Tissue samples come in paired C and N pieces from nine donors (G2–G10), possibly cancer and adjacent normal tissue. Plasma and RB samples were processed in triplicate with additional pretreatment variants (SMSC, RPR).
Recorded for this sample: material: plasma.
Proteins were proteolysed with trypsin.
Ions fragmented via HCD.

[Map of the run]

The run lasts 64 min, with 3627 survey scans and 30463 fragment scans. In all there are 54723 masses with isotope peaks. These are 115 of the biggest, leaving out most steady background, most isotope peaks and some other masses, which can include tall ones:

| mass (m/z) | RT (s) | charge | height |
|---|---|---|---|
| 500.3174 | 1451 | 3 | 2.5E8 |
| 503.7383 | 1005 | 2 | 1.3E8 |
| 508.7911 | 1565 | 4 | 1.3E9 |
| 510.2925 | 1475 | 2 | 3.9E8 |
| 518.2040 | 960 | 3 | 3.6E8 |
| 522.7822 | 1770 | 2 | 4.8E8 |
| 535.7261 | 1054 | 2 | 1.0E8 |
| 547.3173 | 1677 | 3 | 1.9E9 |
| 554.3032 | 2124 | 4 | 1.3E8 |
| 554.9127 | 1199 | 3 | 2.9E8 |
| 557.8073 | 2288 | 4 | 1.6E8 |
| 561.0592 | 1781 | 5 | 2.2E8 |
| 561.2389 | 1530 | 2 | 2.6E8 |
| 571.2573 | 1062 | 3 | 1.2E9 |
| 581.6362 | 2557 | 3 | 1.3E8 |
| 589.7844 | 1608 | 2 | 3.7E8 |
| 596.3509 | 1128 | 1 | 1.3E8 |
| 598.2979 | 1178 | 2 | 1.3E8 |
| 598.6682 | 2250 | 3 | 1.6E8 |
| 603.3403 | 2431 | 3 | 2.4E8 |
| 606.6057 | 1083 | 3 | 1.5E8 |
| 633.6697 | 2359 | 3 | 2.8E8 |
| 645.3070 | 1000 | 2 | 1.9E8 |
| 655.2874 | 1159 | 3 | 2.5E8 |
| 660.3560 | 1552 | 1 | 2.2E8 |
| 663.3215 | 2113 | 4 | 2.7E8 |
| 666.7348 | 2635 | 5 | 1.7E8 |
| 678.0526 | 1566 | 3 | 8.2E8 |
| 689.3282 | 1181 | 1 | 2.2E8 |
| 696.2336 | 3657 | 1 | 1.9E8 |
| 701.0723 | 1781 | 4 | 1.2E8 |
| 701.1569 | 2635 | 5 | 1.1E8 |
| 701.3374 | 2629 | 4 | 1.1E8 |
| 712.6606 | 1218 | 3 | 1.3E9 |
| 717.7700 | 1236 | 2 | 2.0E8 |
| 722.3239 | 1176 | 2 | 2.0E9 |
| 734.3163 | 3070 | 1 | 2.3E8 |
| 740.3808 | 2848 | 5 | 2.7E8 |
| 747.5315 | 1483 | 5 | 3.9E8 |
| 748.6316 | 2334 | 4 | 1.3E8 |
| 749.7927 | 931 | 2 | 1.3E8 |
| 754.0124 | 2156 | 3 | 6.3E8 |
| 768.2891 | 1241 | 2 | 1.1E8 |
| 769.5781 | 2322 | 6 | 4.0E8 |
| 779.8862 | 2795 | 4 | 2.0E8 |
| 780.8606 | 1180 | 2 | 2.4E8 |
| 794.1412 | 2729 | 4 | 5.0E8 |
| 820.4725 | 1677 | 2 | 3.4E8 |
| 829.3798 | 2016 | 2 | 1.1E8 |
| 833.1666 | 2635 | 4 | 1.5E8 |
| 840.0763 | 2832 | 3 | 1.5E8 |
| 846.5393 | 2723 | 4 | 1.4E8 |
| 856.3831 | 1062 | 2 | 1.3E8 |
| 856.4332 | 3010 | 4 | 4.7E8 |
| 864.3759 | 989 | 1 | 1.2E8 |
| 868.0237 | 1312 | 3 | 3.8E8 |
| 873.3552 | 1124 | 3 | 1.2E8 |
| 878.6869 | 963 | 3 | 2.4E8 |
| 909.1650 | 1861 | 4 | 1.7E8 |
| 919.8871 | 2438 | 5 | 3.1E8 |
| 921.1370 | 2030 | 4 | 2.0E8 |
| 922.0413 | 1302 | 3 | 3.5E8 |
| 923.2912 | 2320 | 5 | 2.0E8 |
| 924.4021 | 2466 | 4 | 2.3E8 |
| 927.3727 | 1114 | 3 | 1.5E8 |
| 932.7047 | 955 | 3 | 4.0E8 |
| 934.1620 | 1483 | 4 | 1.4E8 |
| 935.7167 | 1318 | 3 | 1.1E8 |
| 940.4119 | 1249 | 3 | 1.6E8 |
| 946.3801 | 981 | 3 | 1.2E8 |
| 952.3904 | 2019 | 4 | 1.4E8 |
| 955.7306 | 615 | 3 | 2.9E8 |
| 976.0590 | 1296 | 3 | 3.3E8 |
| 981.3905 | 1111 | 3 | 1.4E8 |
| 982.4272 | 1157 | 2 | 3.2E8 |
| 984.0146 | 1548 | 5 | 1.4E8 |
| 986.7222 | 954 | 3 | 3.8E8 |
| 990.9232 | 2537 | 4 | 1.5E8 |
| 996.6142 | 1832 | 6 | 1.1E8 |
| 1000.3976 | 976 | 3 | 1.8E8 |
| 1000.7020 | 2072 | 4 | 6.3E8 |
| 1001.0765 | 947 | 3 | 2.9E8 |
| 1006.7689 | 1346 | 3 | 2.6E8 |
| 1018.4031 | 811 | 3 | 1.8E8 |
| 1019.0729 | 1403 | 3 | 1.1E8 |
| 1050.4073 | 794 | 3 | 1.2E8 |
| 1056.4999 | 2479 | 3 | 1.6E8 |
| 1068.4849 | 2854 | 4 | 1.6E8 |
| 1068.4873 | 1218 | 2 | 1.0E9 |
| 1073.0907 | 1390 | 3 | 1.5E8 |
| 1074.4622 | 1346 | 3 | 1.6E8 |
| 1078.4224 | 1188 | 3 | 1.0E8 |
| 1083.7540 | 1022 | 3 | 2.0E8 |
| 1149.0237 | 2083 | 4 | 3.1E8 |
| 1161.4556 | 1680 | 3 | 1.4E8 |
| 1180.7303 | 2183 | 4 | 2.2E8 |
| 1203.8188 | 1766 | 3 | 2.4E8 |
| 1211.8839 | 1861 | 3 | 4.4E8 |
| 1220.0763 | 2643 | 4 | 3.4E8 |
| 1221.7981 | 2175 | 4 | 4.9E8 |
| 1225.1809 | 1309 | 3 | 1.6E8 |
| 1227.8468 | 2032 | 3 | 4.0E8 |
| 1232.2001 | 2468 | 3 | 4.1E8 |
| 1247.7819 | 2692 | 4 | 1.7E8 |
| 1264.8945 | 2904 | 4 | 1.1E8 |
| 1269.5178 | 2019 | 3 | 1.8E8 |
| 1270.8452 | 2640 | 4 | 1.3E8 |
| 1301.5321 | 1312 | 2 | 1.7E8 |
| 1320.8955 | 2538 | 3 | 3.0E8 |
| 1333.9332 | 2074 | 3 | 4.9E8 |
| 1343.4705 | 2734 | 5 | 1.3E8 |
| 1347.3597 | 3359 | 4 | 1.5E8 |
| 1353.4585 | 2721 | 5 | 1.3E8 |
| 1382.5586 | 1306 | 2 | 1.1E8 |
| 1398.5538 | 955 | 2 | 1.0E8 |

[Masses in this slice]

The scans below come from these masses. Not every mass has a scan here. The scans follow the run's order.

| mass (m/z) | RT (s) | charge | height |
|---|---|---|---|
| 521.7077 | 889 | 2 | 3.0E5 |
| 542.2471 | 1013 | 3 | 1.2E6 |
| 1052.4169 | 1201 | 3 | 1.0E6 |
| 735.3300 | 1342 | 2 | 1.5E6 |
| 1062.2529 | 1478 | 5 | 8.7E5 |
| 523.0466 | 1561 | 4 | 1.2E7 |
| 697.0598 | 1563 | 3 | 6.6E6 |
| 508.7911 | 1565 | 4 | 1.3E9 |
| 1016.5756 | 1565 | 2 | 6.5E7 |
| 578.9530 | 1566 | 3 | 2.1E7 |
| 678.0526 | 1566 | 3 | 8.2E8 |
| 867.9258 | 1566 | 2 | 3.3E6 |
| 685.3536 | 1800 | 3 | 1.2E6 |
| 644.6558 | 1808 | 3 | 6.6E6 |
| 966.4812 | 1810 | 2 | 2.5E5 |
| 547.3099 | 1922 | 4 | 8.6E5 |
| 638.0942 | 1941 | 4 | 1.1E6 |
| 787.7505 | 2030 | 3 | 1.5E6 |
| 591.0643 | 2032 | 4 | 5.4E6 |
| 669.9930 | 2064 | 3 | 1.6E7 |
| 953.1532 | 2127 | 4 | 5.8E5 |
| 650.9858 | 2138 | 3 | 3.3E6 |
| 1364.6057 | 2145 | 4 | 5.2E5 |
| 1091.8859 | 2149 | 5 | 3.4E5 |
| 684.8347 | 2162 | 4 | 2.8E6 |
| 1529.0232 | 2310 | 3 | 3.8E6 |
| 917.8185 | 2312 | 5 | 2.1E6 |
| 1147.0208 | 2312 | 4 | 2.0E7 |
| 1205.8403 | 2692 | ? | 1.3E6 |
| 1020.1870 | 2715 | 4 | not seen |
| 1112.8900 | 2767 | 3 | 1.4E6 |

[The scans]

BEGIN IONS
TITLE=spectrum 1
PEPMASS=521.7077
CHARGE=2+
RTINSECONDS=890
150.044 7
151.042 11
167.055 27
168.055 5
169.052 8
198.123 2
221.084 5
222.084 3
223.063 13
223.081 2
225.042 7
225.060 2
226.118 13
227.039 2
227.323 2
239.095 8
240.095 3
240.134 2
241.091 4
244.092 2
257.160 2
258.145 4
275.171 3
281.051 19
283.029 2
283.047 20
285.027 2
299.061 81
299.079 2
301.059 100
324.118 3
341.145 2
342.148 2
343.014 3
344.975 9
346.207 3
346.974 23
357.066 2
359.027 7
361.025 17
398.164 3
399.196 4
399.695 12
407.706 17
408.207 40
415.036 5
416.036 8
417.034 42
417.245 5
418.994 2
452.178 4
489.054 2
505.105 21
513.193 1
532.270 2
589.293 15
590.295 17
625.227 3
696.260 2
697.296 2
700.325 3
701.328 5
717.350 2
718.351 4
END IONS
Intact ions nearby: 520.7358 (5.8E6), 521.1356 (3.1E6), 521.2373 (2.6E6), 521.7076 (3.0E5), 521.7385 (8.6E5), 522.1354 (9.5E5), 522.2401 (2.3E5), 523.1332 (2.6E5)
Matched peaks: y5 (697.30), parent-NH3++ (513.19)
Match: C(cam)GQDFQC(cam)K
Confidence: very low
Alternatives: C(cam)GQDFC(cam)QK [very low]

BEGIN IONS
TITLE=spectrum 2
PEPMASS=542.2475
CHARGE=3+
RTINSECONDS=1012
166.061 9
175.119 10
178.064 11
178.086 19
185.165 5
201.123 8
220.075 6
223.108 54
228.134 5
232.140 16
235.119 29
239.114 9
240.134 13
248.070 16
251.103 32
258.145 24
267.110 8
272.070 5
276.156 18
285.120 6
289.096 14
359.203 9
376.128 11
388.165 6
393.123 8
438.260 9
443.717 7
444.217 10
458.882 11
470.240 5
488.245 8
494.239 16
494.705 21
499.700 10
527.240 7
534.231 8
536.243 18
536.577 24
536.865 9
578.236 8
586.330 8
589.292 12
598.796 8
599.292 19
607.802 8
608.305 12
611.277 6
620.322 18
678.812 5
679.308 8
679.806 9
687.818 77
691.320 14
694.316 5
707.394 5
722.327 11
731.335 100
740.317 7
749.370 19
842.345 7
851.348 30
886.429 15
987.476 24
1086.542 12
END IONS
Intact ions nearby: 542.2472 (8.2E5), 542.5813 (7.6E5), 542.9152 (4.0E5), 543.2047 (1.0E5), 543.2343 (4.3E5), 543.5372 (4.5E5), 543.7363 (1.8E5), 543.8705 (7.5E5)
Matched peaks: y2 +EK (276.16), y6 (620.32), y7 +E (749.37), y8 +H (886.43), y8++ (443.72), y9 +T (987.48), y9++ (494.24), y10 +V (1086.54), y11++ +Q (607.80), y12++ +C(cam) (687.82), y12+++ (458.88), y13++ +S (731.34), b2 +YS (251.10), y2-H2O (258.15), y11-H2O++ (598.80), y11-NH3++ (599.29), y12-H2O++ (678.81), y12-NH3++ (679.31), y13-H2O++ (722.33), b3-H2O (393.12), a2 (223.11), parent-H2O+++ (536.24), parent-NH3+++ (536.58), VT internal (201.12), SC(cam)-CO internal (220.08), QV internal (228.13), TH internal (239.11), SC(cam) internal (248.07), HE internal (267.11), C(cam)Q internal (289.10), SC(cam)Q internal (376.13), C(cam)QV internal (388.17), y11++ 13C (608.31), y12-NH3++ 13C (679.81)
Match: YSC(cam)QVTHEGSTVEK
Confidence: very high

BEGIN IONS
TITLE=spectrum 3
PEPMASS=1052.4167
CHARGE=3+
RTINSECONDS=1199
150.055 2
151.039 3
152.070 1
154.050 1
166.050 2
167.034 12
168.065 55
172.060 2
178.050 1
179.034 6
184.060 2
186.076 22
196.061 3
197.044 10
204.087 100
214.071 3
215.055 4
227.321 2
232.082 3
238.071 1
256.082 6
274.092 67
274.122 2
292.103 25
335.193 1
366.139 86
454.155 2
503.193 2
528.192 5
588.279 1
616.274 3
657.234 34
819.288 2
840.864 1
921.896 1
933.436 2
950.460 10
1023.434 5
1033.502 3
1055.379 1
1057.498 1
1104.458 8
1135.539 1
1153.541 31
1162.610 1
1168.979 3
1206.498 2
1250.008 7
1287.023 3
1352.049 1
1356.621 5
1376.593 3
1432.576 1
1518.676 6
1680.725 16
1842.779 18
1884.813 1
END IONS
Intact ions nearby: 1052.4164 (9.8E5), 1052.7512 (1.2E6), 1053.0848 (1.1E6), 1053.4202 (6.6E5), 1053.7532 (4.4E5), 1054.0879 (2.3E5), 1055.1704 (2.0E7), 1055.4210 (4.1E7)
Matched peaks: y3 +STK (335.19), b2 +LC(cam) (274.12), b4 +DN (503.19), b5 +L (616.27), a5 (588.28), HexNAc-2H2O (168.07), HexNAc-H2O (186.08), HexNAc (204.09), NeuAc-H2O (274.09), NeuAc (292.10), HexHexNAc (366.14), Hex2HexNAc (528.19), HexHexNAcNeuAc (657.23), Y4++ (840.86), Y5++ (921.90), Y0 (950.46), Y1 (1153.54), Y2 (1356.62), Y3 (1518.68), Y4 (1680.73), Y5 (1842.78)
Match: LC(cam)DN(HexNAc4Hex5NeuAc2)LSTK
Confidence: high

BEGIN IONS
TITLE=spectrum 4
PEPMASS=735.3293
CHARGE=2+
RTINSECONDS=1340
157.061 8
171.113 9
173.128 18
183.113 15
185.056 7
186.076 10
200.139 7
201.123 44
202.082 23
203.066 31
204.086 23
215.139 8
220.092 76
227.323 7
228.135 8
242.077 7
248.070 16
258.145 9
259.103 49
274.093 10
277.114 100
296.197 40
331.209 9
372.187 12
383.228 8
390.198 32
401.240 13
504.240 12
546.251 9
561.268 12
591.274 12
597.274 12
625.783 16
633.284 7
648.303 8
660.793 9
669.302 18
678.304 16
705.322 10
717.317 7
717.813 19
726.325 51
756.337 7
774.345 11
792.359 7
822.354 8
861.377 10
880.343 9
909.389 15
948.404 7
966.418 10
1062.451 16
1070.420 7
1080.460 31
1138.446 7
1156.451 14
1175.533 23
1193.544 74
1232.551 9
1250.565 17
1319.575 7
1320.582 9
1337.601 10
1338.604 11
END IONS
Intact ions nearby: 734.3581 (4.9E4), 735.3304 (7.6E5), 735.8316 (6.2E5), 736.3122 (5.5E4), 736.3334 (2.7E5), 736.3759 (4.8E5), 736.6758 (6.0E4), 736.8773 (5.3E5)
Matched peaks: y2 +SN (220.09), y3 +G (277.11), y4 +I (390.20), y5 +N (504.24), y6 +S (591.27), y7 +S (678.30), y9 +GS (822.35), y10 +S (909.39), y12 +SC(cam) (1156.45), b2 +VT (201.12), b4 +IS (401.24), b5 +C(cam) (561.27), b6 +S (648.30), b7 +G (705.32), b8 +S (792.36), b10 +SS (966.42), b11 +N (1080.46), b12 +I (1193.54), b13 +G (1250.57), b14 +S (1337.60), y2-H2O (202.08), y2-NH3 (203.07), y3-H2O (259.10), y4-H2O (372.19), y12-H2O (1138.45), b2-H2O (183.11), b3-H2O (296.20), b4-H2O (383.23), b8-H2O (774.35), b9-H2O (861.38), b10-H2O (948.40), b11-H2O (1062.45), b12-H2O (1175.53), b13-H2O (1232.55), b14-NH3 (1320.58), a2 (173.13), parent-H2O++ (726.33), IG internal (171.11), NI-CO internal (200.14), TI internal (215.14), NI internal (228.14), SC(cam) internal (248.07), IGS internal (258.15), b14 13C (1338.60)
Match: VTISC(cam)SGSSSNIGSN
Confidence: very high

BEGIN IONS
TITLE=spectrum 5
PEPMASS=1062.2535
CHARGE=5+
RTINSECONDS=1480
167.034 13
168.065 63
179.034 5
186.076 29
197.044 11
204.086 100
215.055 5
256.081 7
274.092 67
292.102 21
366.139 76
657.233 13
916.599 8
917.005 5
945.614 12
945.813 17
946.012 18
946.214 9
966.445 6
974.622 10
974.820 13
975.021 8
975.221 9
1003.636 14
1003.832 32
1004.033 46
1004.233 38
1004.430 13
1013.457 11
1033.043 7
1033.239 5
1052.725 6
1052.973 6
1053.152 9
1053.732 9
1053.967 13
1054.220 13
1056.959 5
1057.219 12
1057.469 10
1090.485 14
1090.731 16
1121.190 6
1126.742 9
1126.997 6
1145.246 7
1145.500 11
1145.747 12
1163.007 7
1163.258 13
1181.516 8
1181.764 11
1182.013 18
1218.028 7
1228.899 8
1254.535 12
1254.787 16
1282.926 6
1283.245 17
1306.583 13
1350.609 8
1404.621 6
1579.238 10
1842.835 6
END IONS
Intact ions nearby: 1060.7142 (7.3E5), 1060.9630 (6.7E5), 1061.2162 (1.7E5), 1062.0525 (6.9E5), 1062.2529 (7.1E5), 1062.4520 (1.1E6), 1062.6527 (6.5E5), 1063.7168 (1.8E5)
Matched peaks: none
Match: none found

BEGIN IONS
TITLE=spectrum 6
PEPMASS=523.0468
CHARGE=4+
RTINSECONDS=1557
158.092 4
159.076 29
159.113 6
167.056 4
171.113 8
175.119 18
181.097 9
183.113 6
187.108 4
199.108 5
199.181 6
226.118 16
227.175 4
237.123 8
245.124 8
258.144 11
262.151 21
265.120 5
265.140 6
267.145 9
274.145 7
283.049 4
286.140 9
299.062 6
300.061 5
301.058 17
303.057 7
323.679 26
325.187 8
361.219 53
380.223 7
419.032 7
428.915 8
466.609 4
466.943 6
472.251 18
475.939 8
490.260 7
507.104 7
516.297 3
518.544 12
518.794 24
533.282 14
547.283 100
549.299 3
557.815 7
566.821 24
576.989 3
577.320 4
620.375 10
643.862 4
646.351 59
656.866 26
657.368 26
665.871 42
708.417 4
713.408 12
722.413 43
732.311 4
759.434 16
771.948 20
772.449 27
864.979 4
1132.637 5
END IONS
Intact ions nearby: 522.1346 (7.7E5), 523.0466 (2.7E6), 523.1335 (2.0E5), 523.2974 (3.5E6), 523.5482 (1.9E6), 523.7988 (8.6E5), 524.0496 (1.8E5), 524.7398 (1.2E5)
Matched peaks: y1 +R (175.12), y2 +S (262.15), y3 +V (361.22), y4 +E(cam) (547.28), y4++ (274.15), y5 +V (646.35), y5++ (323.68), y6 +L (759.43), y6++ (380.22), b2 +YT (265.12), b5 +KKV (620.38), b9++ (516.30), b10 +T (1132.64), b10++ (566.82), b12++ +PT (665.87), b13++ +L (722.41), b14++ +V (771.95), b15++ +E(cam) (864.98), b15+++ (576.99), y1-NH3 (158.09), y2-NH3 (245.12), y4-H2O++ (265.14), b10-H2O++ (557.82), b12-H2O++ (656.87), b13-H2O++ (713.41), a2 (237.12), parent-H2O++++ (518.54), parent-NH3++++ (518.79), VS-CO internal (159.11), TP-CO internal (171.11), TP-H2O internal (181.10), VS internal (187.11), TP internal (199.11), PQ internal (226.12), VE(cam)-CO internal (258.14), VE(cam) internal (286.14), VPQ internal (325.19), b15+++ 13C (577.32), b12-H2O++ 13C (657.37), b14++ 13C (772.45)
Match: YTKKVPQVSTPTLVE(cam)VSR
Confidence: high

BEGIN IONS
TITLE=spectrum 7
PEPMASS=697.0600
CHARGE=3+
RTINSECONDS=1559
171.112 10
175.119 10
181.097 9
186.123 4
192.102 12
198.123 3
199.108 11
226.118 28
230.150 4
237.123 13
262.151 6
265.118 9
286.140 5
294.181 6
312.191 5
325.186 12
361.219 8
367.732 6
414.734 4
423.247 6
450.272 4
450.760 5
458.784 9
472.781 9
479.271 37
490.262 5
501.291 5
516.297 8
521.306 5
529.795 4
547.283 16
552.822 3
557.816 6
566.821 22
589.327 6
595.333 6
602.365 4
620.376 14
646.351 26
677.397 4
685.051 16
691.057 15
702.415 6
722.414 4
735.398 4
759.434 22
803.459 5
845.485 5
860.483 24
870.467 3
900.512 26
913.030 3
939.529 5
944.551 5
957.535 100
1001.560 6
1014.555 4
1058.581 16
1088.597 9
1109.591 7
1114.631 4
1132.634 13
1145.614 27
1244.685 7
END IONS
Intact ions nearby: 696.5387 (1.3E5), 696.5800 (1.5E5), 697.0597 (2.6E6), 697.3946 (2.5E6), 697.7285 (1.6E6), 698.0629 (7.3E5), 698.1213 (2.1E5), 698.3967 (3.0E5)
Same neutral mass as scan 6, at another charge and at about the same time. Shared peaks include scan 6's b10++, b13++, y1, y2, y3, y4, y5 and y6.
Matched peaks: y1 +R (175.12), y2 +S (262.15), y3 +V (361.22), y4 +E(cam) (547.28), y5 +V (646.35), y6 +L (759.43), y7 +T (860.48), y8 +P (957.54), y8++ (479.27), y9 +T (1058.58), y9++ (529.80), y10 +S (1145.61), y11 +V (1244.69), y13++ +PQ (735.40), y16++ +KKV (913.03), b2 +YT (265.12), b4 +KK (521.31), b5 +V (620.38), b7 +PQ (845.49), b7++ (423.25), b8 +V (944.55), b8++ (472.78), b9++ +S (516.30), b10 +T (1132.63), b10++ (566.82), b13++ +PTL (722.41), y8-H2O (939.53), b5-H2O (602.37), b7-NH3++ (414.73), b9-NH3 (1014.56), b10-H2O (1114.63), b10-H2O++ (557.82), a2 (237.12), parent-H2O+++ (691.06), TP-CO internal (171.11), TP-H2O internal (181.10), PQ-CO internal (198.12), TP internal (199.11), PQ internal (226.12), TK internal (230.15), VE(cam) internal (286.14), PTL-H2O internal (294.18), PTL internal (312.19), VPQ internal (325.19)
Match: YTKKVPQVSTPTLVE(cam)VSR
Confidence: moderate

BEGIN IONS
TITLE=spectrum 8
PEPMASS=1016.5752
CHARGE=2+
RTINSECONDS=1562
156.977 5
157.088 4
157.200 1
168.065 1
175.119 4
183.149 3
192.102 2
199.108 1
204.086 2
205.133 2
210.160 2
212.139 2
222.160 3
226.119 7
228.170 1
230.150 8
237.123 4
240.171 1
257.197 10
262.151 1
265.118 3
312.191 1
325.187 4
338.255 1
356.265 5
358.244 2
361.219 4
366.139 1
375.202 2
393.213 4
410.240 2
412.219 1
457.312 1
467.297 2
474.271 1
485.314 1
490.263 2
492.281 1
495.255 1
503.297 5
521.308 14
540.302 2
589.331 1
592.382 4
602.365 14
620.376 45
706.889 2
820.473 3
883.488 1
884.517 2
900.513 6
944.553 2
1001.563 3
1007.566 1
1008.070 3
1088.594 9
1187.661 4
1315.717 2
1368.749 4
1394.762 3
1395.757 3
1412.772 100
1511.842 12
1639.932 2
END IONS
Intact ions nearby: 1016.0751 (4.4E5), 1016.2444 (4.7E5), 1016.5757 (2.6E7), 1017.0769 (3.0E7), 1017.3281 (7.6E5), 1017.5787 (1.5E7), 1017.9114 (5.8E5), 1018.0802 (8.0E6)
Relative to scan 6, this peptide measures about 57.02 Da lighter. Recurring here: scan 6's b2, b5, y1, y2 and y3. Moved by the same mass: that scan's y4 to 490.26, y5 to 589.33.
Matched peaks: y1 +R (175.12), y2 +S (262.15), y3 +V (361.22), y4 +E (490.26), y5 +V (589.33), y8 +PTL (900.51), y9 +T (1001.56), y10 +S (1088.59), y11 +V (1187.66), y12 +Q (1315.72), y13 +P (1412.77), y13++ (706.89), y14 +V (1511.84), y15 +K (1639.93), y15++ (820.47), y16++ +K (884.52), b2 +YT (265.12), b3 +K (393.21), b4 +K (521.31), b5 +V (620.38), b8 +PQV (944.55), y8-NH3 (883.49), y9-H2O++ (492.28), y13-H2O (1394.76), y13-NH3 (1395.76), b3-H2O (375.20), b4-H2O (503.30), b5-H2O (602.37), a2 (237.12), a5 (592.38), parent-H2O++ (1007.57), parent-NH3++ (1008.07), TP internal (199.11), TK-H2O internal (212.14), PQ internal (226.12), KV internal (228.17), TK internal (230.15), KK internal (257.20), PTL internal (312.19), VPQ internal (325.19), KKV internal (356.27), TKK internal (358.24), PQVS internal (412.22), TKKV internal (457.31), PTLVE internal (540.30)
Match: YTKKVPQVSTPTLVEVSR
Confidence: very high

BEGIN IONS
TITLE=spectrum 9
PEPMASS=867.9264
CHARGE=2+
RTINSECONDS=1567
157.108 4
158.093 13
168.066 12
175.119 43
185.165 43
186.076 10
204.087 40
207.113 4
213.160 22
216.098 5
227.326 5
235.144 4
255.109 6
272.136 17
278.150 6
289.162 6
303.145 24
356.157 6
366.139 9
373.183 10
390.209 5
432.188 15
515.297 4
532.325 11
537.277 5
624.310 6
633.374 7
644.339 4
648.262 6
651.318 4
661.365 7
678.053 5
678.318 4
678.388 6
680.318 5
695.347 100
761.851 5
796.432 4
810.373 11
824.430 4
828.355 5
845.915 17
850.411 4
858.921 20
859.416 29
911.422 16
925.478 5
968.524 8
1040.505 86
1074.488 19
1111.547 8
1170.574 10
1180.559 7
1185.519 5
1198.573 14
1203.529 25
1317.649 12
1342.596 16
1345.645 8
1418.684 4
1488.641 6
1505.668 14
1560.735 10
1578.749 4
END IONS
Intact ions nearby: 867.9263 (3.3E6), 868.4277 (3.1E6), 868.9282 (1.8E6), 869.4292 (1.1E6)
Matched peaks: y1 +R (175.12), y2 +N (289.16), y3 +T (390.21), y4 +F (537.28), y5 +S (624.31), y6 +A (695.35), y7 +D (810.37), y8 +T (911.42), y9 +Y (1074.49), y10 +E (1203.53), y11++ +R (680.32), y12++ +Y (761.85), b2 +LV (213.16), b4 +YR (532.33), b5 +E (661.37), b6 +Y (824.43), b7 +T (925.48), b8 +D (1040.51), b9 +A (1111.55), b10 +S (1198.57), b11 +F (1345.65), b13 +TN (1560.74), y1-H2O (157.11), y1-NH3 (158.09), y2-NH3 (272.14), y3-NH3 (373.18), y6-NH3 (678.32), y10-H2O (1185.52), y11-NH3 (1342.60), y12-NH3 (1505.67), b4-NH3 (515.30), b5-NH3 (644.34), b10-H2O (1180.56), a2 (185.17), a5 (633.37), a6 (796.43), a10 (1170.57), a11 (1317.65), parent-H2O++ (858.92), parent-NH3++ (859.42), TN internal (216.10)
Match: LVYREYTDASFTNR
Confidence: very high

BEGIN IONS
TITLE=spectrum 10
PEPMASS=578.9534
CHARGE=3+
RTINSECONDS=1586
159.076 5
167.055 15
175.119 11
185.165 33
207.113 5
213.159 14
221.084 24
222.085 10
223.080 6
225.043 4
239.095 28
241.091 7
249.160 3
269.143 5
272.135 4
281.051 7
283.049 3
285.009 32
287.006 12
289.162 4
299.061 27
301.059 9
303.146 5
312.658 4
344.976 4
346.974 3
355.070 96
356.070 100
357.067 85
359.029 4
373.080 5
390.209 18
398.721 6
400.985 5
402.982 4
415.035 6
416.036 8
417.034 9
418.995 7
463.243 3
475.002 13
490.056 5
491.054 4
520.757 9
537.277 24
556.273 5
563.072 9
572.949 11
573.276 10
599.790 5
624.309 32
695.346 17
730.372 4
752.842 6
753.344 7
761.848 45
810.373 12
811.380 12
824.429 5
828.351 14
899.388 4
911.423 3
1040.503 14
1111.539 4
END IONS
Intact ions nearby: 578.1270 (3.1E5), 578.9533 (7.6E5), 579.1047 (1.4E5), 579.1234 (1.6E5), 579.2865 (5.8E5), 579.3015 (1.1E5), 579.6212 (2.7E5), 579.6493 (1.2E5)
Same neutral mass as scan 9, in a different charge state and at about the same time. Shared peaks include scan 9's y2, y3, y4, y5, y6, y7, y8 and y12++.
Matched peaks: y1 +R (175.12), y2 +N (289.16), y3 +T (390.21), y4 +F (537.28), y4++ (269.14), y5 +S (624.31), y5++ (312.66), y6 +A (695.35), y7 +D (810.37), y8 +T (911.42), y12++ (761.85), y13++ +V (811.38), b2 +LV (213.16), b6 (824.43), b7++ +T (463.24), b8 +D (1040.50), b8++ (520.76), b9 +A (1111.54), b9++ (556.27), b10++ +S (599.79), y2-NH3 (272.14), y12-H2O++ (752.84), a2 (185.17), parent-H2O+++ (572.95), parent-NH3+++ (573.28), y12-H2O++ 13C (753.34)
Match: LVYREYTDASFTNR
Confidence: very high

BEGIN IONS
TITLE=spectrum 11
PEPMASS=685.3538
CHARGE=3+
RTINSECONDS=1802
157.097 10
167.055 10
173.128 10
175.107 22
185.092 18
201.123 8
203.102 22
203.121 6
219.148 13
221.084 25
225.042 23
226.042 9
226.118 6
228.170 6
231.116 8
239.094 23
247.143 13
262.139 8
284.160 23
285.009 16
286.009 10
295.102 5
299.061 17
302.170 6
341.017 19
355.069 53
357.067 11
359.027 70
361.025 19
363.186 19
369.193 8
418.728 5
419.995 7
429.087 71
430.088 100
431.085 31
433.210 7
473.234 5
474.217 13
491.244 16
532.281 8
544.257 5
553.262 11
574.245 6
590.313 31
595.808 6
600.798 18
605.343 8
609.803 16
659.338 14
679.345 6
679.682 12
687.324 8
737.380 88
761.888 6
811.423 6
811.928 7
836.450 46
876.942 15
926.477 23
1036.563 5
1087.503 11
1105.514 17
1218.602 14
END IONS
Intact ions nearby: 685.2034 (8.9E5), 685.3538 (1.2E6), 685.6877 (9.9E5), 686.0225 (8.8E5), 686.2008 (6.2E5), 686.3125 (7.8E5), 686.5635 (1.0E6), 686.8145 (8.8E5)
Matched peaks: y2 +DK (262.14), y3 +T (363.19), y4 +Q (491.24), y5 +V (590.31), y6 +F (737.38), y6++ (369.19), y7 +V (836.45), y7++ (418.73), y9 +SL (1036.56), y13++ (761.89), y14++ +V (811.42), y15++ +M (876.94), y16++ +V (926.48), b2 +TT (203.10), b3 +V (302.17), b4 +M (433.21), b5 +V (532.28), b10 (1105.51), b10++ (553.26), b11 +L (1218.60), b11++ (609.80), b12++ +V (659.34), y4-H2O (473.23), y4-NH3 (474.22), b2-H2O (185.09), b3-H2O (284.16), b10-H2O (1087.50), b10-H2O++ (544.26), b11-H2O++ (600.80), a2 (175.11), parent-H2O+++ (679.35), parent-NH3+++ (679.68), TV-CO internal (173.13), TV internal (201.12), VM-CO internal (203.12), VF-CO internal (219.15), VK internal (228.17), VM internal (231.12), VF internal (247.14), y14++ 13C (811.93)
Match: TTVMVKNEDSLVFVQTDK
Confidence: very high

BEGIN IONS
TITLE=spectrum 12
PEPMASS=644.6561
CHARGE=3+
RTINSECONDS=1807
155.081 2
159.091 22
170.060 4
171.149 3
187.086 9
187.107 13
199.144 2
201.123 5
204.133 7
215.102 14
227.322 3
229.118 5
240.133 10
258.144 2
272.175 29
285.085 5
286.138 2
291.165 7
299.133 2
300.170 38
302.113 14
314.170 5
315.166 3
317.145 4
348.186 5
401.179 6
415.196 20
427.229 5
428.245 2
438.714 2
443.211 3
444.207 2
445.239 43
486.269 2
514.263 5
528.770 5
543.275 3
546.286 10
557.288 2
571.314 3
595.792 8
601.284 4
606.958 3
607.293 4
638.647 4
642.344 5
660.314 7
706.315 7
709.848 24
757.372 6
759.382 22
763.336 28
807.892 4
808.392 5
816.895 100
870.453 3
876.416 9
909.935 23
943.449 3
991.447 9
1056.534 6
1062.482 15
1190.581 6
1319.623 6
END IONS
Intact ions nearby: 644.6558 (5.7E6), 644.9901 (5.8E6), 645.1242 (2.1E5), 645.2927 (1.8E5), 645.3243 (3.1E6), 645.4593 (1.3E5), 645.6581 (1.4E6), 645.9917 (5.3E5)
Matched peaks: y2 +GK (204.13), y3 +S (291.17), y4 +G (348.19), y5 +P (445.24), y6 +T (546.29), y7 +C(cam) (706.32), y8 +G (763.34), y9 +I (876.42), y9++ (438.71), y10 +D (991.45), y11 +A (1062.48), y12 +K (1190.58), y12++ (595.79), y13 +E (1319.62), y13++ (660.31), y14++ +V (709.85), y15++ +V (759.38), y16++ +D (816.90), y17++ +W (909.94), y17+++ (606.96), b2 +IW (300.17), b3 +D (415.20), b4 +V (514.26), b9 (1056.53), b9++ (528.77), y2-NH3 (187.11), y5-H2O (427.23), y16-H2O++ (807.89), a2 (272.18), a4 (486.27), parent-H2O+++ (638.65), PG internal (155.08), VV-CO internal (171.15), VV internal (199.14), VE-CO internal (201.12), DV internal (215.10), VE internal (229.12), EK-H2O internal (240.13), EK internal (258.14), DIG internal (286.14), PGSG internal (299.13), WD internal (302.11), DVV internal (314.17), KAD internal (315.17), WDV internal (401.18), DVVE internal (443.21), EKAD internal (444.21), imm. W (159.09), y17+++ 13C (607.29), y16-H2O++ 13C (808.39)
Match: IWDVVEKADIGC(cam)TPGSGK
Confidence: very high

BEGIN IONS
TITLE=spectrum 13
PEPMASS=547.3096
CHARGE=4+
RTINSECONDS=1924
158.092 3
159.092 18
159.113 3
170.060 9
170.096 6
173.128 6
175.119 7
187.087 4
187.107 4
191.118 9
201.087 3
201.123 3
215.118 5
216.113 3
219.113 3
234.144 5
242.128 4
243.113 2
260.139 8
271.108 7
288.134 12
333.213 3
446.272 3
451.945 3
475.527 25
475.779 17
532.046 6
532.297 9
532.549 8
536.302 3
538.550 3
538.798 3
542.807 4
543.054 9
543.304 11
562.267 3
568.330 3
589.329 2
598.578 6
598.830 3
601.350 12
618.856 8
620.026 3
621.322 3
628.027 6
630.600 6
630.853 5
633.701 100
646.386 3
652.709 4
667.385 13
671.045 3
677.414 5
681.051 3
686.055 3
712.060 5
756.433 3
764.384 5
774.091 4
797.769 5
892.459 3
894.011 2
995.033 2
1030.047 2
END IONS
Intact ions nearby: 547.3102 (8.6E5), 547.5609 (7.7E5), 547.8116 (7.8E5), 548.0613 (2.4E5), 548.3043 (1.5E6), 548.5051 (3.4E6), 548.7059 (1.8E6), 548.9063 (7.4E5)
Matched peaks: y1 +R (175.12), y4 +GLT (446.27), y6 +TV (646.39), y10++ (568.33), y11++ +T (618.86), y16+++ (601.35), y17+++ +P (633.70), y17++++ (475.53), y18+++ +T (667.39), b2 +WT (288.13), y1-NH3 (158.09), a2 (260.14), parent-H2O++++ (542.81), parent-NH3++++ (543.05), TV-CO internal (173.13), TV internal (201.12), imm. W (159.09), y17++++ 13C (475.78), parent-NH3++++ 13C (543.30)
Match: WTPPRAQITGYRLTVGLTR
Confidence: high

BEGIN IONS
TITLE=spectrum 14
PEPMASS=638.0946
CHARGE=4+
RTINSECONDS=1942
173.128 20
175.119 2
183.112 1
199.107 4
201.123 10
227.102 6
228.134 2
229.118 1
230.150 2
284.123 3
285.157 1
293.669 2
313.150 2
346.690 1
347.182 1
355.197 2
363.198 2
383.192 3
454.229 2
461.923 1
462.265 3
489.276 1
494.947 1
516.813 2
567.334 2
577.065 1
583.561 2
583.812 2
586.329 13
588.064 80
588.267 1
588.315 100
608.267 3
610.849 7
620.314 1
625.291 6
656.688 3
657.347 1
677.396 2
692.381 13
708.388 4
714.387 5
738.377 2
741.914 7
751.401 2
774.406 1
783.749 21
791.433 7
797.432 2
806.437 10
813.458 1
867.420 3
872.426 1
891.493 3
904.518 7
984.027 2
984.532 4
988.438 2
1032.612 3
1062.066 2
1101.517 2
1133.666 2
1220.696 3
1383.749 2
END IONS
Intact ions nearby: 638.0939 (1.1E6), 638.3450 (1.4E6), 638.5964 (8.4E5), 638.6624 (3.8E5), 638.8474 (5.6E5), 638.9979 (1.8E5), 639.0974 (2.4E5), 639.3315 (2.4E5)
Matched peaks: y1 +R (175.12), y3 +TS (363.20), y4 +V (462.27), y6 +SK (677.40), y7 +N (791.43), y8 +I (904.52), y9 +K (1032.61), y9++ (516.81), y10 +T (1133.67), y10++ (567.33), y11 +S (1220.70), y11++ (610.85), y12 +Y (1383.75), y12++ (692.38), y12+++ (461.92), y13++ +V (741.91), y13+++ (494.95), y14++ +E (806.44), y16++ +GI (891.49), y18++ +AN (984.03), y20++ +GV (1062.07), y20+++ (708.39), y21+++ +E (751.40), y22+++ +P (783.75), y22++++ (588.06), b2 +SL (201.12), y7-NH3 (774.41), y14-H2O++ (797.43), b2-H2O (183.11), a2 (173.13), GVA internal (228.13), PEG internal (284.12), VAN internal (285.16), PEGV internal (383.19), PEGVA internal (454.23), y22++++ 13C (588.32), y18++ 13C (984.53)
Match: SLPEGVANGIEVYSTKINSKVTSR
Confidence: very high

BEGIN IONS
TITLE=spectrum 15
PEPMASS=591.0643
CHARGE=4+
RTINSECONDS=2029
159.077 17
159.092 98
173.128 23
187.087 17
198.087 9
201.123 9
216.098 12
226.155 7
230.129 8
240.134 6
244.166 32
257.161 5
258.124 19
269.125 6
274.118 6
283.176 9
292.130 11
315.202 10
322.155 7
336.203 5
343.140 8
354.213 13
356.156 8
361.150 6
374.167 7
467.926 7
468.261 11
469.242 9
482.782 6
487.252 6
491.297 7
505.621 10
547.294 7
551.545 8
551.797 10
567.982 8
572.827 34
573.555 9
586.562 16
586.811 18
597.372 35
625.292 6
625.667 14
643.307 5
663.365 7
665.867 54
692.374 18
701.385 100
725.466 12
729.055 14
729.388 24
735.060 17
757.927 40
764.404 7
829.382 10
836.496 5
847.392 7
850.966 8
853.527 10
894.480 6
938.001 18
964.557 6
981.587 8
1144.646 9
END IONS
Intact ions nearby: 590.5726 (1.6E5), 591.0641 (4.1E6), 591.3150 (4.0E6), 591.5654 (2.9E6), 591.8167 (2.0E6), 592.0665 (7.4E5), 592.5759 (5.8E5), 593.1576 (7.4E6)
Matched peaks: y2 +PK (244.17), y3 +A (315.20), y6 +PGK (597.37), y7 +K (725.47), y8 +Q (853.53), y9 +Q (981.59), y9++ (491.30), y10 +Y (1144.65), y10++ (572.83), y11++ +W (665.87), y12++ +A (701.39), y12+++ (467.93), y13++ +L (757.93), y13+++ (505.62), y14++ +W (850.97), y15++ +S (894.48), y16++ +S (938.00), y16+++ (625.67), y17+++ +I (663.37), y18+++ +S (692.37), y19+++ +Q (735.06), y19++++ (551.55), b2 +AS (159.08), b4 +QS (374.17), b5 +I (487.25), b8 +SSW (847.39), y2-H2O (226.16), y8-NH3 (836.50), y9-NH3 (964.56), y9-NH3++ (482.78), b3-H2O (269.13), b4-H2O (356.16), b5-H2O (469.24), b7-H2O (643.31), b8-H2O (829.38), parent-H2O++++ (586.56), parent-NH3++++ (586.81), SI-CO internal (173.13), SQ-H2O internal (198.09), SI internal (201.12), SQ internal (216.10), AW-CO internal (230.13), QK internal (257.16), AW internal (258.12), SW internal (274.12), KPG internal (283.18), YQ internal (292.13), SSW-H2O internal (343.14), QKP internal (354.21), SSW internal (361.15), imm. W (159.09), y12+++ 13C (468.26), y19++++ 13C (551.80)
Match: ASQSISSWLAWYQQKPGKAPK
Confidence: very high

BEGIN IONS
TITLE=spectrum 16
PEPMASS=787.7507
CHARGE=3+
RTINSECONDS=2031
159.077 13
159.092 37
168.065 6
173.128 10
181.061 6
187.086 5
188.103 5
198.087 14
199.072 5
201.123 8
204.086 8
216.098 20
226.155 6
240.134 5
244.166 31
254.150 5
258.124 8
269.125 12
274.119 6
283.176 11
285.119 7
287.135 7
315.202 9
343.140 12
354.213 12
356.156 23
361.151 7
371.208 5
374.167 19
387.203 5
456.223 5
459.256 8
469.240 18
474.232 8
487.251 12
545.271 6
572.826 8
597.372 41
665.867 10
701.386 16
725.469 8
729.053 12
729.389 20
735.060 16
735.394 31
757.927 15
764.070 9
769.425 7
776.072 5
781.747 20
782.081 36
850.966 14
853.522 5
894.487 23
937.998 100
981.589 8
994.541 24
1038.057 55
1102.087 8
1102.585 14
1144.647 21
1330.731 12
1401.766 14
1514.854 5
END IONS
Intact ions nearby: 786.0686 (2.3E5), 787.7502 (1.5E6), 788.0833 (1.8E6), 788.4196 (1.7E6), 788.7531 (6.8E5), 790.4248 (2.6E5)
Same neutral mass as scan 15, in a different charge state and at about the same time. Shared peaks include that scan's y10++, y11++, y12++, y13++, y14++, y15++, y16++ and y19+++.
Matched peaks: y2 +PK (244.17), y3 +A (315.20), y6 +PGK (597.37), y7 +K (725.47), y8 +Q (853.52), y9 +Q (981.59), y10 +Y (1144.65), y10++ (572.83), y11 +W (1330.73), y11++ (665.87), y12 +A (1401.77), y12++ (701.39), y13 +L (1514.85), y13++ (757.93), y14++ +W (850.97), y15++ +S (894.49), y16++ +S (938.00), y17++ +I (994.54), y18++ +S (1038.06), y19++ +Q (1102.09), y19+++ (735.06), y20+++ +S (764.07), b2 +AS (159.08), b3 +Q (287.14), b4 +S (374.17), b5 +I (487.25), y2-H2O (226.16), b3-H2O (269.13), b4-H2O (356.16), b5-H2O (469.24), a5 (459.26), parent-H2O+++ (781.75), parent-NH3+++ (782.08), SI-CO internal (173.13), SQ-CO internal (188.10), SQ-H2O internal (198.09), SI internal (201.12), SQ internal (216.10), AW internal (258.12), SW internal (274.12), KPG internal (283.18), SSW-H2O internal (343.14), QKP internal (354.21), SSW internal (361.15), WLA internal (371.21), SWL internal (387.20), ISSW internal (474.23), imm. W (159.09), y19+++ 13C (735.39), y19++ 13C (1102.59)
Match: ASQSISSWLAWYQQKPGKAPK
Confidence: very high

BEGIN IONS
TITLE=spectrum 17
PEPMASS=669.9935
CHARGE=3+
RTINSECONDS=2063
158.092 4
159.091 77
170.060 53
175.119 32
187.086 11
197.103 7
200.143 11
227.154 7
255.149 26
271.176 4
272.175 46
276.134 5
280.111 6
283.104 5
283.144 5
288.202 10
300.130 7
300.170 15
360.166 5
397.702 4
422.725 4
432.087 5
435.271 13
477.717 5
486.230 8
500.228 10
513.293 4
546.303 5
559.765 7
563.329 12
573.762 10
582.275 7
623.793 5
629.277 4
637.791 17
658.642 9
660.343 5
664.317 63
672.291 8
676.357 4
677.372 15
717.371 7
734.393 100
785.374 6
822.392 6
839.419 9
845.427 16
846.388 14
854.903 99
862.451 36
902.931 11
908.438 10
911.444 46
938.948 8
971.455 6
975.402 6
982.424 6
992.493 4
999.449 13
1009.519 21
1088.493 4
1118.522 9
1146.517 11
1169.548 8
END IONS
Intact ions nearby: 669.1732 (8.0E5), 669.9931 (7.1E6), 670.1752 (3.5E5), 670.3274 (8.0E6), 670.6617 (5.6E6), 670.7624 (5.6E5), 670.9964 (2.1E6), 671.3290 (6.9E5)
Matched peaks: y1 +R (175.12), y2 +L (288.20), y3 +F (435.27), y4 +Q (563.33), y5 +N (677.37), y6 +G (734.39), y7 +Q (862.45), y8 +F (1009.52), y9 +C(cam) (1169.55), y13++ (854.90), y14++ +L (911.44), b2 +WL (300.17), b4 +GR (513.29), b5 +Y (676.36), b6 +Y (839.42), b7 +C(cam) (999.45), b7++ (500.23), b8 +F (1146.52), b8++ (573.76), b9++ +Q (637.79), y1-NH3 (158.09), y2-NH3 (271.18), y4-NH3 (546.30), y5-NH3 (660.34), y6-NH3 (717.37), y7-NH3 (845.43), y8-NH3 (992.49), y13-NH3++ (846.39), y14-NH3++ (902.93), b6-NH3 (822.39), b7-NH3 (982.42), b9-NH3++ (629.28), a2 (272.18), a7 (971.46), a8 (1118.52), parent-NH3+++ (664.32), FQ internal (276.13), QGN internal (300.13), imm. W (159.09)
Match: WLGRYYC(cam)FQGNQFLR
Confidence: very high

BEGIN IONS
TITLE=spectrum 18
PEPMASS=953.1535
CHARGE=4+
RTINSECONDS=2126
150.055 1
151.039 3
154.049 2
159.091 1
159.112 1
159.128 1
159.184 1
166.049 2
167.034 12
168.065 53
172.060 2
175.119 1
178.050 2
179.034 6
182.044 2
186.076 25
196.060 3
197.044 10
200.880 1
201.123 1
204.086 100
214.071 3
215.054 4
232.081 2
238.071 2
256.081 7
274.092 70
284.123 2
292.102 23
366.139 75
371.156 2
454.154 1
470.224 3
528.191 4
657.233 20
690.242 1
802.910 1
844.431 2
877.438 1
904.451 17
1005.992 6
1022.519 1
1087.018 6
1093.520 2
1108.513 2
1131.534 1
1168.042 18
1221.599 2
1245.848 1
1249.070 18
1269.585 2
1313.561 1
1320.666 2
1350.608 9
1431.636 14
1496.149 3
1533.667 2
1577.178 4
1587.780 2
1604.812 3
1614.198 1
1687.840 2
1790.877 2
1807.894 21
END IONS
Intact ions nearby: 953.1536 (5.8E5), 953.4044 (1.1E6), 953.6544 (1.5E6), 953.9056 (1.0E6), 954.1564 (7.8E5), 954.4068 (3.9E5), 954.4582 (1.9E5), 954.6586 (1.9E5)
Matched peaks: none
Match: unknown

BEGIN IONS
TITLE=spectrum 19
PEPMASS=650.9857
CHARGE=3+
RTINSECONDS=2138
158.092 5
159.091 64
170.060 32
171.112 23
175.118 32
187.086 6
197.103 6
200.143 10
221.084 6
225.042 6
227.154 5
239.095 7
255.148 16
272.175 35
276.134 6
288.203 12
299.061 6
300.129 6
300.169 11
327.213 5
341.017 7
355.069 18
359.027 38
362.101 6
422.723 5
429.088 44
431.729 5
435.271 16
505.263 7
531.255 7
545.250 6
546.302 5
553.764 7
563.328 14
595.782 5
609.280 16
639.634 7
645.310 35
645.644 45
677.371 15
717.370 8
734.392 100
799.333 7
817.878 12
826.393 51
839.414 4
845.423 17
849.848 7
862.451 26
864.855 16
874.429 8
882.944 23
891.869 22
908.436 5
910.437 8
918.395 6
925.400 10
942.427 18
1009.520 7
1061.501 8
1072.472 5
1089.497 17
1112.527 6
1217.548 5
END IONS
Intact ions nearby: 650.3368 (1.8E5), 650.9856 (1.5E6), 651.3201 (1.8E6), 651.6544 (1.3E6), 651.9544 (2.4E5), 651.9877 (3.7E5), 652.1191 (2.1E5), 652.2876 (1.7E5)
Relative to scan 17, the neutral mass is about 57.02 Da lighter. Recurring here: scan 17's y1, y2, y3, y4, y5, y6, y7 and y8. Moved by the same mass, divided by the ion's charge: scan 17's b7 to 942.43, b8 to 1089.50, b8++ to 545.25, b9++ to 609.28, y9 to 1112.53.
Matched peaks: y1 +R (175.12), y2 +L (288.20), y3 +F (435.27), y4 +Q (563.33), y5 +N (677.37), y6 +G (734.39), y7 +Q (862.45), y7++ (431.73), y8 +F (1009.52), y8++ (505.26), y9 +C (1112.53), y13++ (826.39), b2 +WL (300.17), b6 (839.41), b7 +C (942.43), b8 +F (1089.50), b8++ (545.25), b9 +Q (1217.55), b9++ (609.28), y1-NH3 (158.09), y4-NH3 (546.30), y6-NH3 (717.37), y7-NH3 (845.42), y13-NH3++ (817.88), b7-NH3 (925.40), b8-NH3 (1072.47), a2 (272.18), a8 (1061.50), parent-NH3+++ (645.31), LG internal (171.11), FQ internal (276.13), QGN internal (300.13), LGR internal (327.21), imm. W (159.09), parent-NH3+++ 13C (645.64)
Match: WLGRYYCFQGNQFLR
Confidence: very high

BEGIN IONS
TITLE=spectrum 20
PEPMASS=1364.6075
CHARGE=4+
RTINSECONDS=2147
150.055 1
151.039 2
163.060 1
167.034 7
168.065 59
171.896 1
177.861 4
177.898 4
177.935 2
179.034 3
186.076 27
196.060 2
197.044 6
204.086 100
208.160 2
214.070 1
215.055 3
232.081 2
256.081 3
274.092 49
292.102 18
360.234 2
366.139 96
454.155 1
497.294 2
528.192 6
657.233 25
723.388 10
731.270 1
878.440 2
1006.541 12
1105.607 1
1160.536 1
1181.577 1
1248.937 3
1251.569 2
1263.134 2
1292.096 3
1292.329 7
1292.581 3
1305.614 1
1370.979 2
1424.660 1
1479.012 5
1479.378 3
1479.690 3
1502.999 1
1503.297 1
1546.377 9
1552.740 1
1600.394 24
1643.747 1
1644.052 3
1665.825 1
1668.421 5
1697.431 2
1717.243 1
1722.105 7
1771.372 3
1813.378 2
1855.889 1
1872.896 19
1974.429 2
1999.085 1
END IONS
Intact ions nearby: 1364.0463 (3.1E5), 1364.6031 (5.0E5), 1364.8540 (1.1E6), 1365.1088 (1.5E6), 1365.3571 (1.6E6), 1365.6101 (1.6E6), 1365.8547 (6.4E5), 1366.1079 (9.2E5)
Matched peaks: y3 +GRK (360.23), y4 +H (497.29), y6 +PE (723.39), y9 +PSV (1006.54), y10 +V (1105.61), y14 (1552.74), y15 +L (1665.83), y24++ (1305.61), HexNAc-2H2O (168.07), HexNAc-H2O (186.08), HexNAc (204.09), NeuAc-H2O (274.09), NeuAc (292.10), HexHexNAc (366.14), Hex2HexNAc (528.19), HexHexNAcNeuAc (657.23), Y1+++ (1248.94), Y4+++ (1424.66), Y0++ (1771.37), Y1++ (1872.90), Y2++ (1974.43)
Match: SLGNVN(HexNAc4Hex5NeuAc1)FTVSAEALESQELC(cam)GTEVPSVPEHGRK
Confidence: high

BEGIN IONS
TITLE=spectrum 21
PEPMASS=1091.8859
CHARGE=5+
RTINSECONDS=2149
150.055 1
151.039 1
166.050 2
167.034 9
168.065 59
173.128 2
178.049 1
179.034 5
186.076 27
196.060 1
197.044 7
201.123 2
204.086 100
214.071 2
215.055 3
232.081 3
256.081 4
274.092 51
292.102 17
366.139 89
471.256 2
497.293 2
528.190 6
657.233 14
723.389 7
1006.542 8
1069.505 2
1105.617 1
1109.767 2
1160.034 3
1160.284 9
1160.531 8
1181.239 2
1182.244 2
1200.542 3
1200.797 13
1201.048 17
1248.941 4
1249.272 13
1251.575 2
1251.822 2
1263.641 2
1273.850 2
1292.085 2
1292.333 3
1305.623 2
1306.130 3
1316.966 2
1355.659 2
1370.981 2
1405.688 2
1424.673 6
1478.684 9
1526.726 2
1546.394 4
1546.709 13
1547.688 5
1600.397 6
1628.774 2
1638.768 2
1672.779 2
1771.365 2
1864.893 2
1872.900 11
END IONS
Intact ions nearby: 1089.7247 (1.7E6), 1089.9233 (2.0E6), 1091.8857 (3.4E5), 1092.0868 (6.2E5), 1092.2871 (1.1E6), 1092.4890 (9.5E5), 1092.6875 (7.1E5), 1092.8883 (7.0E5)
Matched peaks: y4 (497.29), y6 +PE (723.39), y9 +PSV (1006.54), y10 +V (1105.62), y24++ (1305.62), y26++ +TV (1405.69), b2 +SL (201.12), b5 +GNV (471.26), a2 (173.13), HexNAc-2H2O (168.07), HexNAc-H2O (186.08), HexNAc (204.09), NeuAc-H2O (274.09), NeuAc (292.10), HexHexNAc (366.14), Hex2HexNAc (528.19), HexHexNAcNeuAc (657.23), Y0+++ (1181.24), Y1+++ (1248.94), Y4+++ (1424.67), Y5+++ (1478.68), Y0++ (1771.37), Y1++ (1872.90), Y1+++ 13C (1249.27), y24++ 13C (1306.13)
Match: SLGNVN(HexNAc4Hex5NeuAc1)FTVSAEALESQELC(cam)GTEVPSVPEHGRK
Confidence: high

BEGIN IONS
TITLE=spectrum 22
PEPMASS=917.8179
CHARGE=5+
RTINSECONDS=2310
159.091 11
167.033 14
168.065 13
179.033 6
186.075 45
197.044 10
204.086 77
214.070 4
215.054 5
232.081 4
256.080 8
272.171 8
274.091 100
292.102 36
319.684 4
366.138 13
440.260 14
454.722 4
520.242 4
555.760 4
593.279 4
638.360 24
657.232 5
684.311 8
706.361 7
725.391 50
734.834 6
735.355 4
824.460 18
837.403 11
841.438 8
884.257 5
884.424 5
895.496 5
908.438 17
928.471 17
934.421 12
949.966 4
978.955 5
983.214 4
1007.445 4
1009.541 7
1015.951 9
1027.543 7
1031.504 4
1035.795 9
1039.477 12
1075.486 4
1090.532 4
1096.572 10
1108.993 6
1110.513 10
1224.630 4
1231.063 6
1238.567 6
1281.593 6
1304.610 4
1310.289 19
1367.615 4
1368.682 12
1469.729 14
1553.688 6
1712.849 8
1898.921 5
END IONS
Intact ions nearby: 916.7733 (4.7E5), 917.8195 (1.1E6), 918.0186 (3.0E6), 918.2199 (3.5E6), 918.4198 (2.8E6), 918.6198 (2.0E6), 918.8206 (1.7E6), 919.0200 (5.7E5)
Matched peaks: y2 +PR (272.17), y4 +PA (440.26), y6 +PT (638.36), y6++ (319.68), y7 +S (725.39), y8 +V (824.46), y9 +A (895.50), y10 +N (1009.54), y11 +S (1096.57), y12 +Q (1224.63), y14 +GS (1368.68), y15 +T (1469.73), y18 +GSV (1712.85), y19 +W (1898.92), y19++ (949.97), y20++ +Y (1031.50), b6 (593.28), b7 +L (706.36), b8 +M (837.40), b9 +A (908.44), b9++ (454.72), b10 +M (1039.48), b10++ (520.24), b11 +A (1110.51), b11++ (555.76), b12 +Q (1238.57), b13 +E (1367.62), b13++ (684.31), b14++ +T (734.83), b18++ (934.42), b19++ +Y (1015.95), b20++ +W (1108.99), b19-NH3++ (1007.45), HexNAc-2H2O (168.07), HexNAc-H2O (186.08), HexNAc (204.09), NeuAc-H2O (274.09), NeuAc (292.10), HexHexNAc (366.14), HexHexNAcNeuAc (657.23), Y0+++ (1310.29), imm. W (159.09)
Match: GVAHNNLMAMAQETGDNLYWGSVTGSQSNAVSPTPAPR, carrying O-linked sugar of composition HexNAc1Hex1NeuAc1 (+656.228 Da) at an undetermined site
Confidence: high

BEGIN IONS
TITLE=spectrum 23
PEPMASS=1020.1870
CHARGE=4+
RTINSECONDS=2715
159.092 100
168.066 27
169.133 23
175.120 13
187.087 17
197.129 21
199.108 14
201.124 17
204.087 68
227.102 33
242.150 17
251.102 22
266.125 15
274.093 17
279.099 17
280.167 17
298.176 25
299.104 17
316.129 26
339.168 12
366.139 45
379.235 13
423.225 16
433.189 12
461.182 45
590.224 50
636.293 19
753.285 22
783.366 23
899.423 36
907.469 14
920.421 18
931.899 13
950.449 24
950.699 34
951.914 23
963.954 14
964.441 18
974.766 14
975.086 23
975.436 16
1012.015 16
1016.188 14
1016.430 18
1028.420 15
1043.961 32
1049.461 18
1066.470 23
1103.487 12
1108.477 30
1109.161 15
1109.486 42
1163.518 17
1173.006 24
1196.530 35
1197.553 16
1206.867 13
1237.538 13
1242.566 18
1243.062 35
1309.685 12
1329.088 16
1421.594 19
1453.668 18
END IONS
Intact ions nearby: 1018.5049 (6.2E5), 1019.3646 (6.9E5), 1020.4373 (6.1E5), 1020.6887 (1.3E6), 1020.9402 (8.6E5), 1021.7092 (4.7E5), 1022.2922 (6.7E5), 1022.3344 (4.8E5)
Matched peaks: y1 +R (175.12), y5 (636.29), y6 +F (783.37), y7 +H (920.42), y8 +E (1049.46), y9 +F (1196.53), y12 +SAV (1453.67), y16++ (899.42), y17++ +E (963.95), y18++ +C(cam) (1043.96), y19++ +E (1108.48), y20++ +E (1173.01), y23++ +PSQ (1329.09), y25+++ +HQ (974.77), y27+++ +FQ (1066.47), y28+++ +Q (1109.16), y29+++ +Y (1163.52), b3 +(pyro)-QYW (461.18), b4 +E (590.22), b5 +Y (753.29), b7 +QF (1028.42), b10 +QHQ (1421.59), b14++ (931.90), a3 (433.19), SL internal (201.12), QH internal (266.13), WE internal (316.13), imm. W (159.09), y28+++ 13C (1109.49)
Match: (pyro)-QYWEYQFQHQPSQEEC(cam)EGSSLSAVFEHFAMMQR
Confidence: very high

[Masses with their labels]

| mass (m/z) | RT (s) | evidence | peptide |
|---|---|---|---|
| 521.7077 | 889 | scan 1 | C(cam)GQDFQC(cam)K (only a guess) |
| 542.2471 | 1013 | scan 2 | YSC(cam)QVTHEGSTVEK |
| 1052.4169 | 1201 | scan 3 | LC(cam)DN(HexNAc4Hex5NeuAc2)LSTK |
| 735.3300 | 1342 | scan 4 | VTISC(cam)SGSSSNIGSN |
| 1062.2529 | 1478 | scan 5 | no label |
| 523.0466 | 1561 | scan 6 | YTKKVPQVSTPTLVE(cam)VSR |
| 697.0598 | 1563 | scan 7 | YTKKVPQVSTPTLVE(cam)VSR (uncertain) |
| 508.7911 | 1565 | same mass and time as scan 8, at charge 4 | YTKKVPQVSTPTLVEVSR |
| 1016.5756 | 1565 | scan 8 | YTKKVPQVSTPTLVEVSR |
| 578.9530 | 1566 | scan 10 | LVYREYTDASFTNR |
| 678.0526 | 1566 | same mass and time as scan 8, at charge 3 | YTKKVPQVSTPTLVEVSR |
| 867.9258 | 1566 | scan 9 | LVYREYTDASFTNR |
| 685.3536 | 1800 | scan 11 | TTVMVKNEDSLVFVQTDK |
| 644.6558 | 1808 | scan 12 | IWDVVEKADIGC(cam)TPGSGK |
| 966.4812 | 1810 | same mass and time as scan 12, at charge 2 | IWDVVEKADIGC(cam)TPGSGK |
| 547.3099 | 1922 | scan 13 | WTPPRAQITGYRLTVGLTR |
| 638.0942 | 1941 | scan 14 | SLPEGVANGIEVYSTKINSKVTSR |
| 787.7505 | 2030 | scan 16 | ASQSISSWLAWYQQKPGKAPK |
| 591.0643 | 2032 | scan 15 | ASQSISSWLAWYQQKPGKAPK |
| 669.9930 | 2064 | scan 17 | WLGRYYC(cam)FQGNQFLR |
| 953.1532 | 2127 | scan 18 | no label |
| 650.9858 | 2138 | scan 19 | WLGRYYCFQGNQFLR |
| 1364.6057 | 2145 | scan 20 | SLGNVN(HexNAc4Hex5NeuAc1)FTVSAEALESQELC(cam)GTEVPSVPEHGRK |
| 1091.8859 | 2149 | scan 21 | SLGNVN(HexNAc4Hex5NeuAc1)FTVSAEALESQELC(cam)GTEVPSVPEHGRK |
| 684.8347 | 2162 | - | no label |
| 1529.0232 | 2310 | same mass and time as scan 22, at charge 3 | GVAHNNLMAMAQETGDNLYWGSVTGSQSNAVSPTPAPR and O-linked sugar of composition HexNAc1Hex1NeuAc1 (+656.228 Da), position not fixed by the fragments |
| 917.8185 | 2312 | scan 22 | GVAHNNLMAMAQETGDNLYWGSVTGSQSNAVSPTPAPR, carrying O-linked sugar of composition HexNAc1Hex1NeuAc1 (+656.228 Da) at an undetermined site |
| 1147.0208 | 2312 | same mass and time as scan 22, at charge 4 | GVAHNNLMAMAQETGDNLYWGSVTGSQSNAVSPTPAPR + O-linked sugar of composition HexNAc1Hex1NeuAc1 (+656.228 Da) (site open) |
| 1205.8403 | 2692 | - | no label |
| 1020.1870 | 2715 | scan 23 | (pyro)-QYWEYQFQHQPSQEEC(cam)EGSSLSAVFEHFAMMQR |
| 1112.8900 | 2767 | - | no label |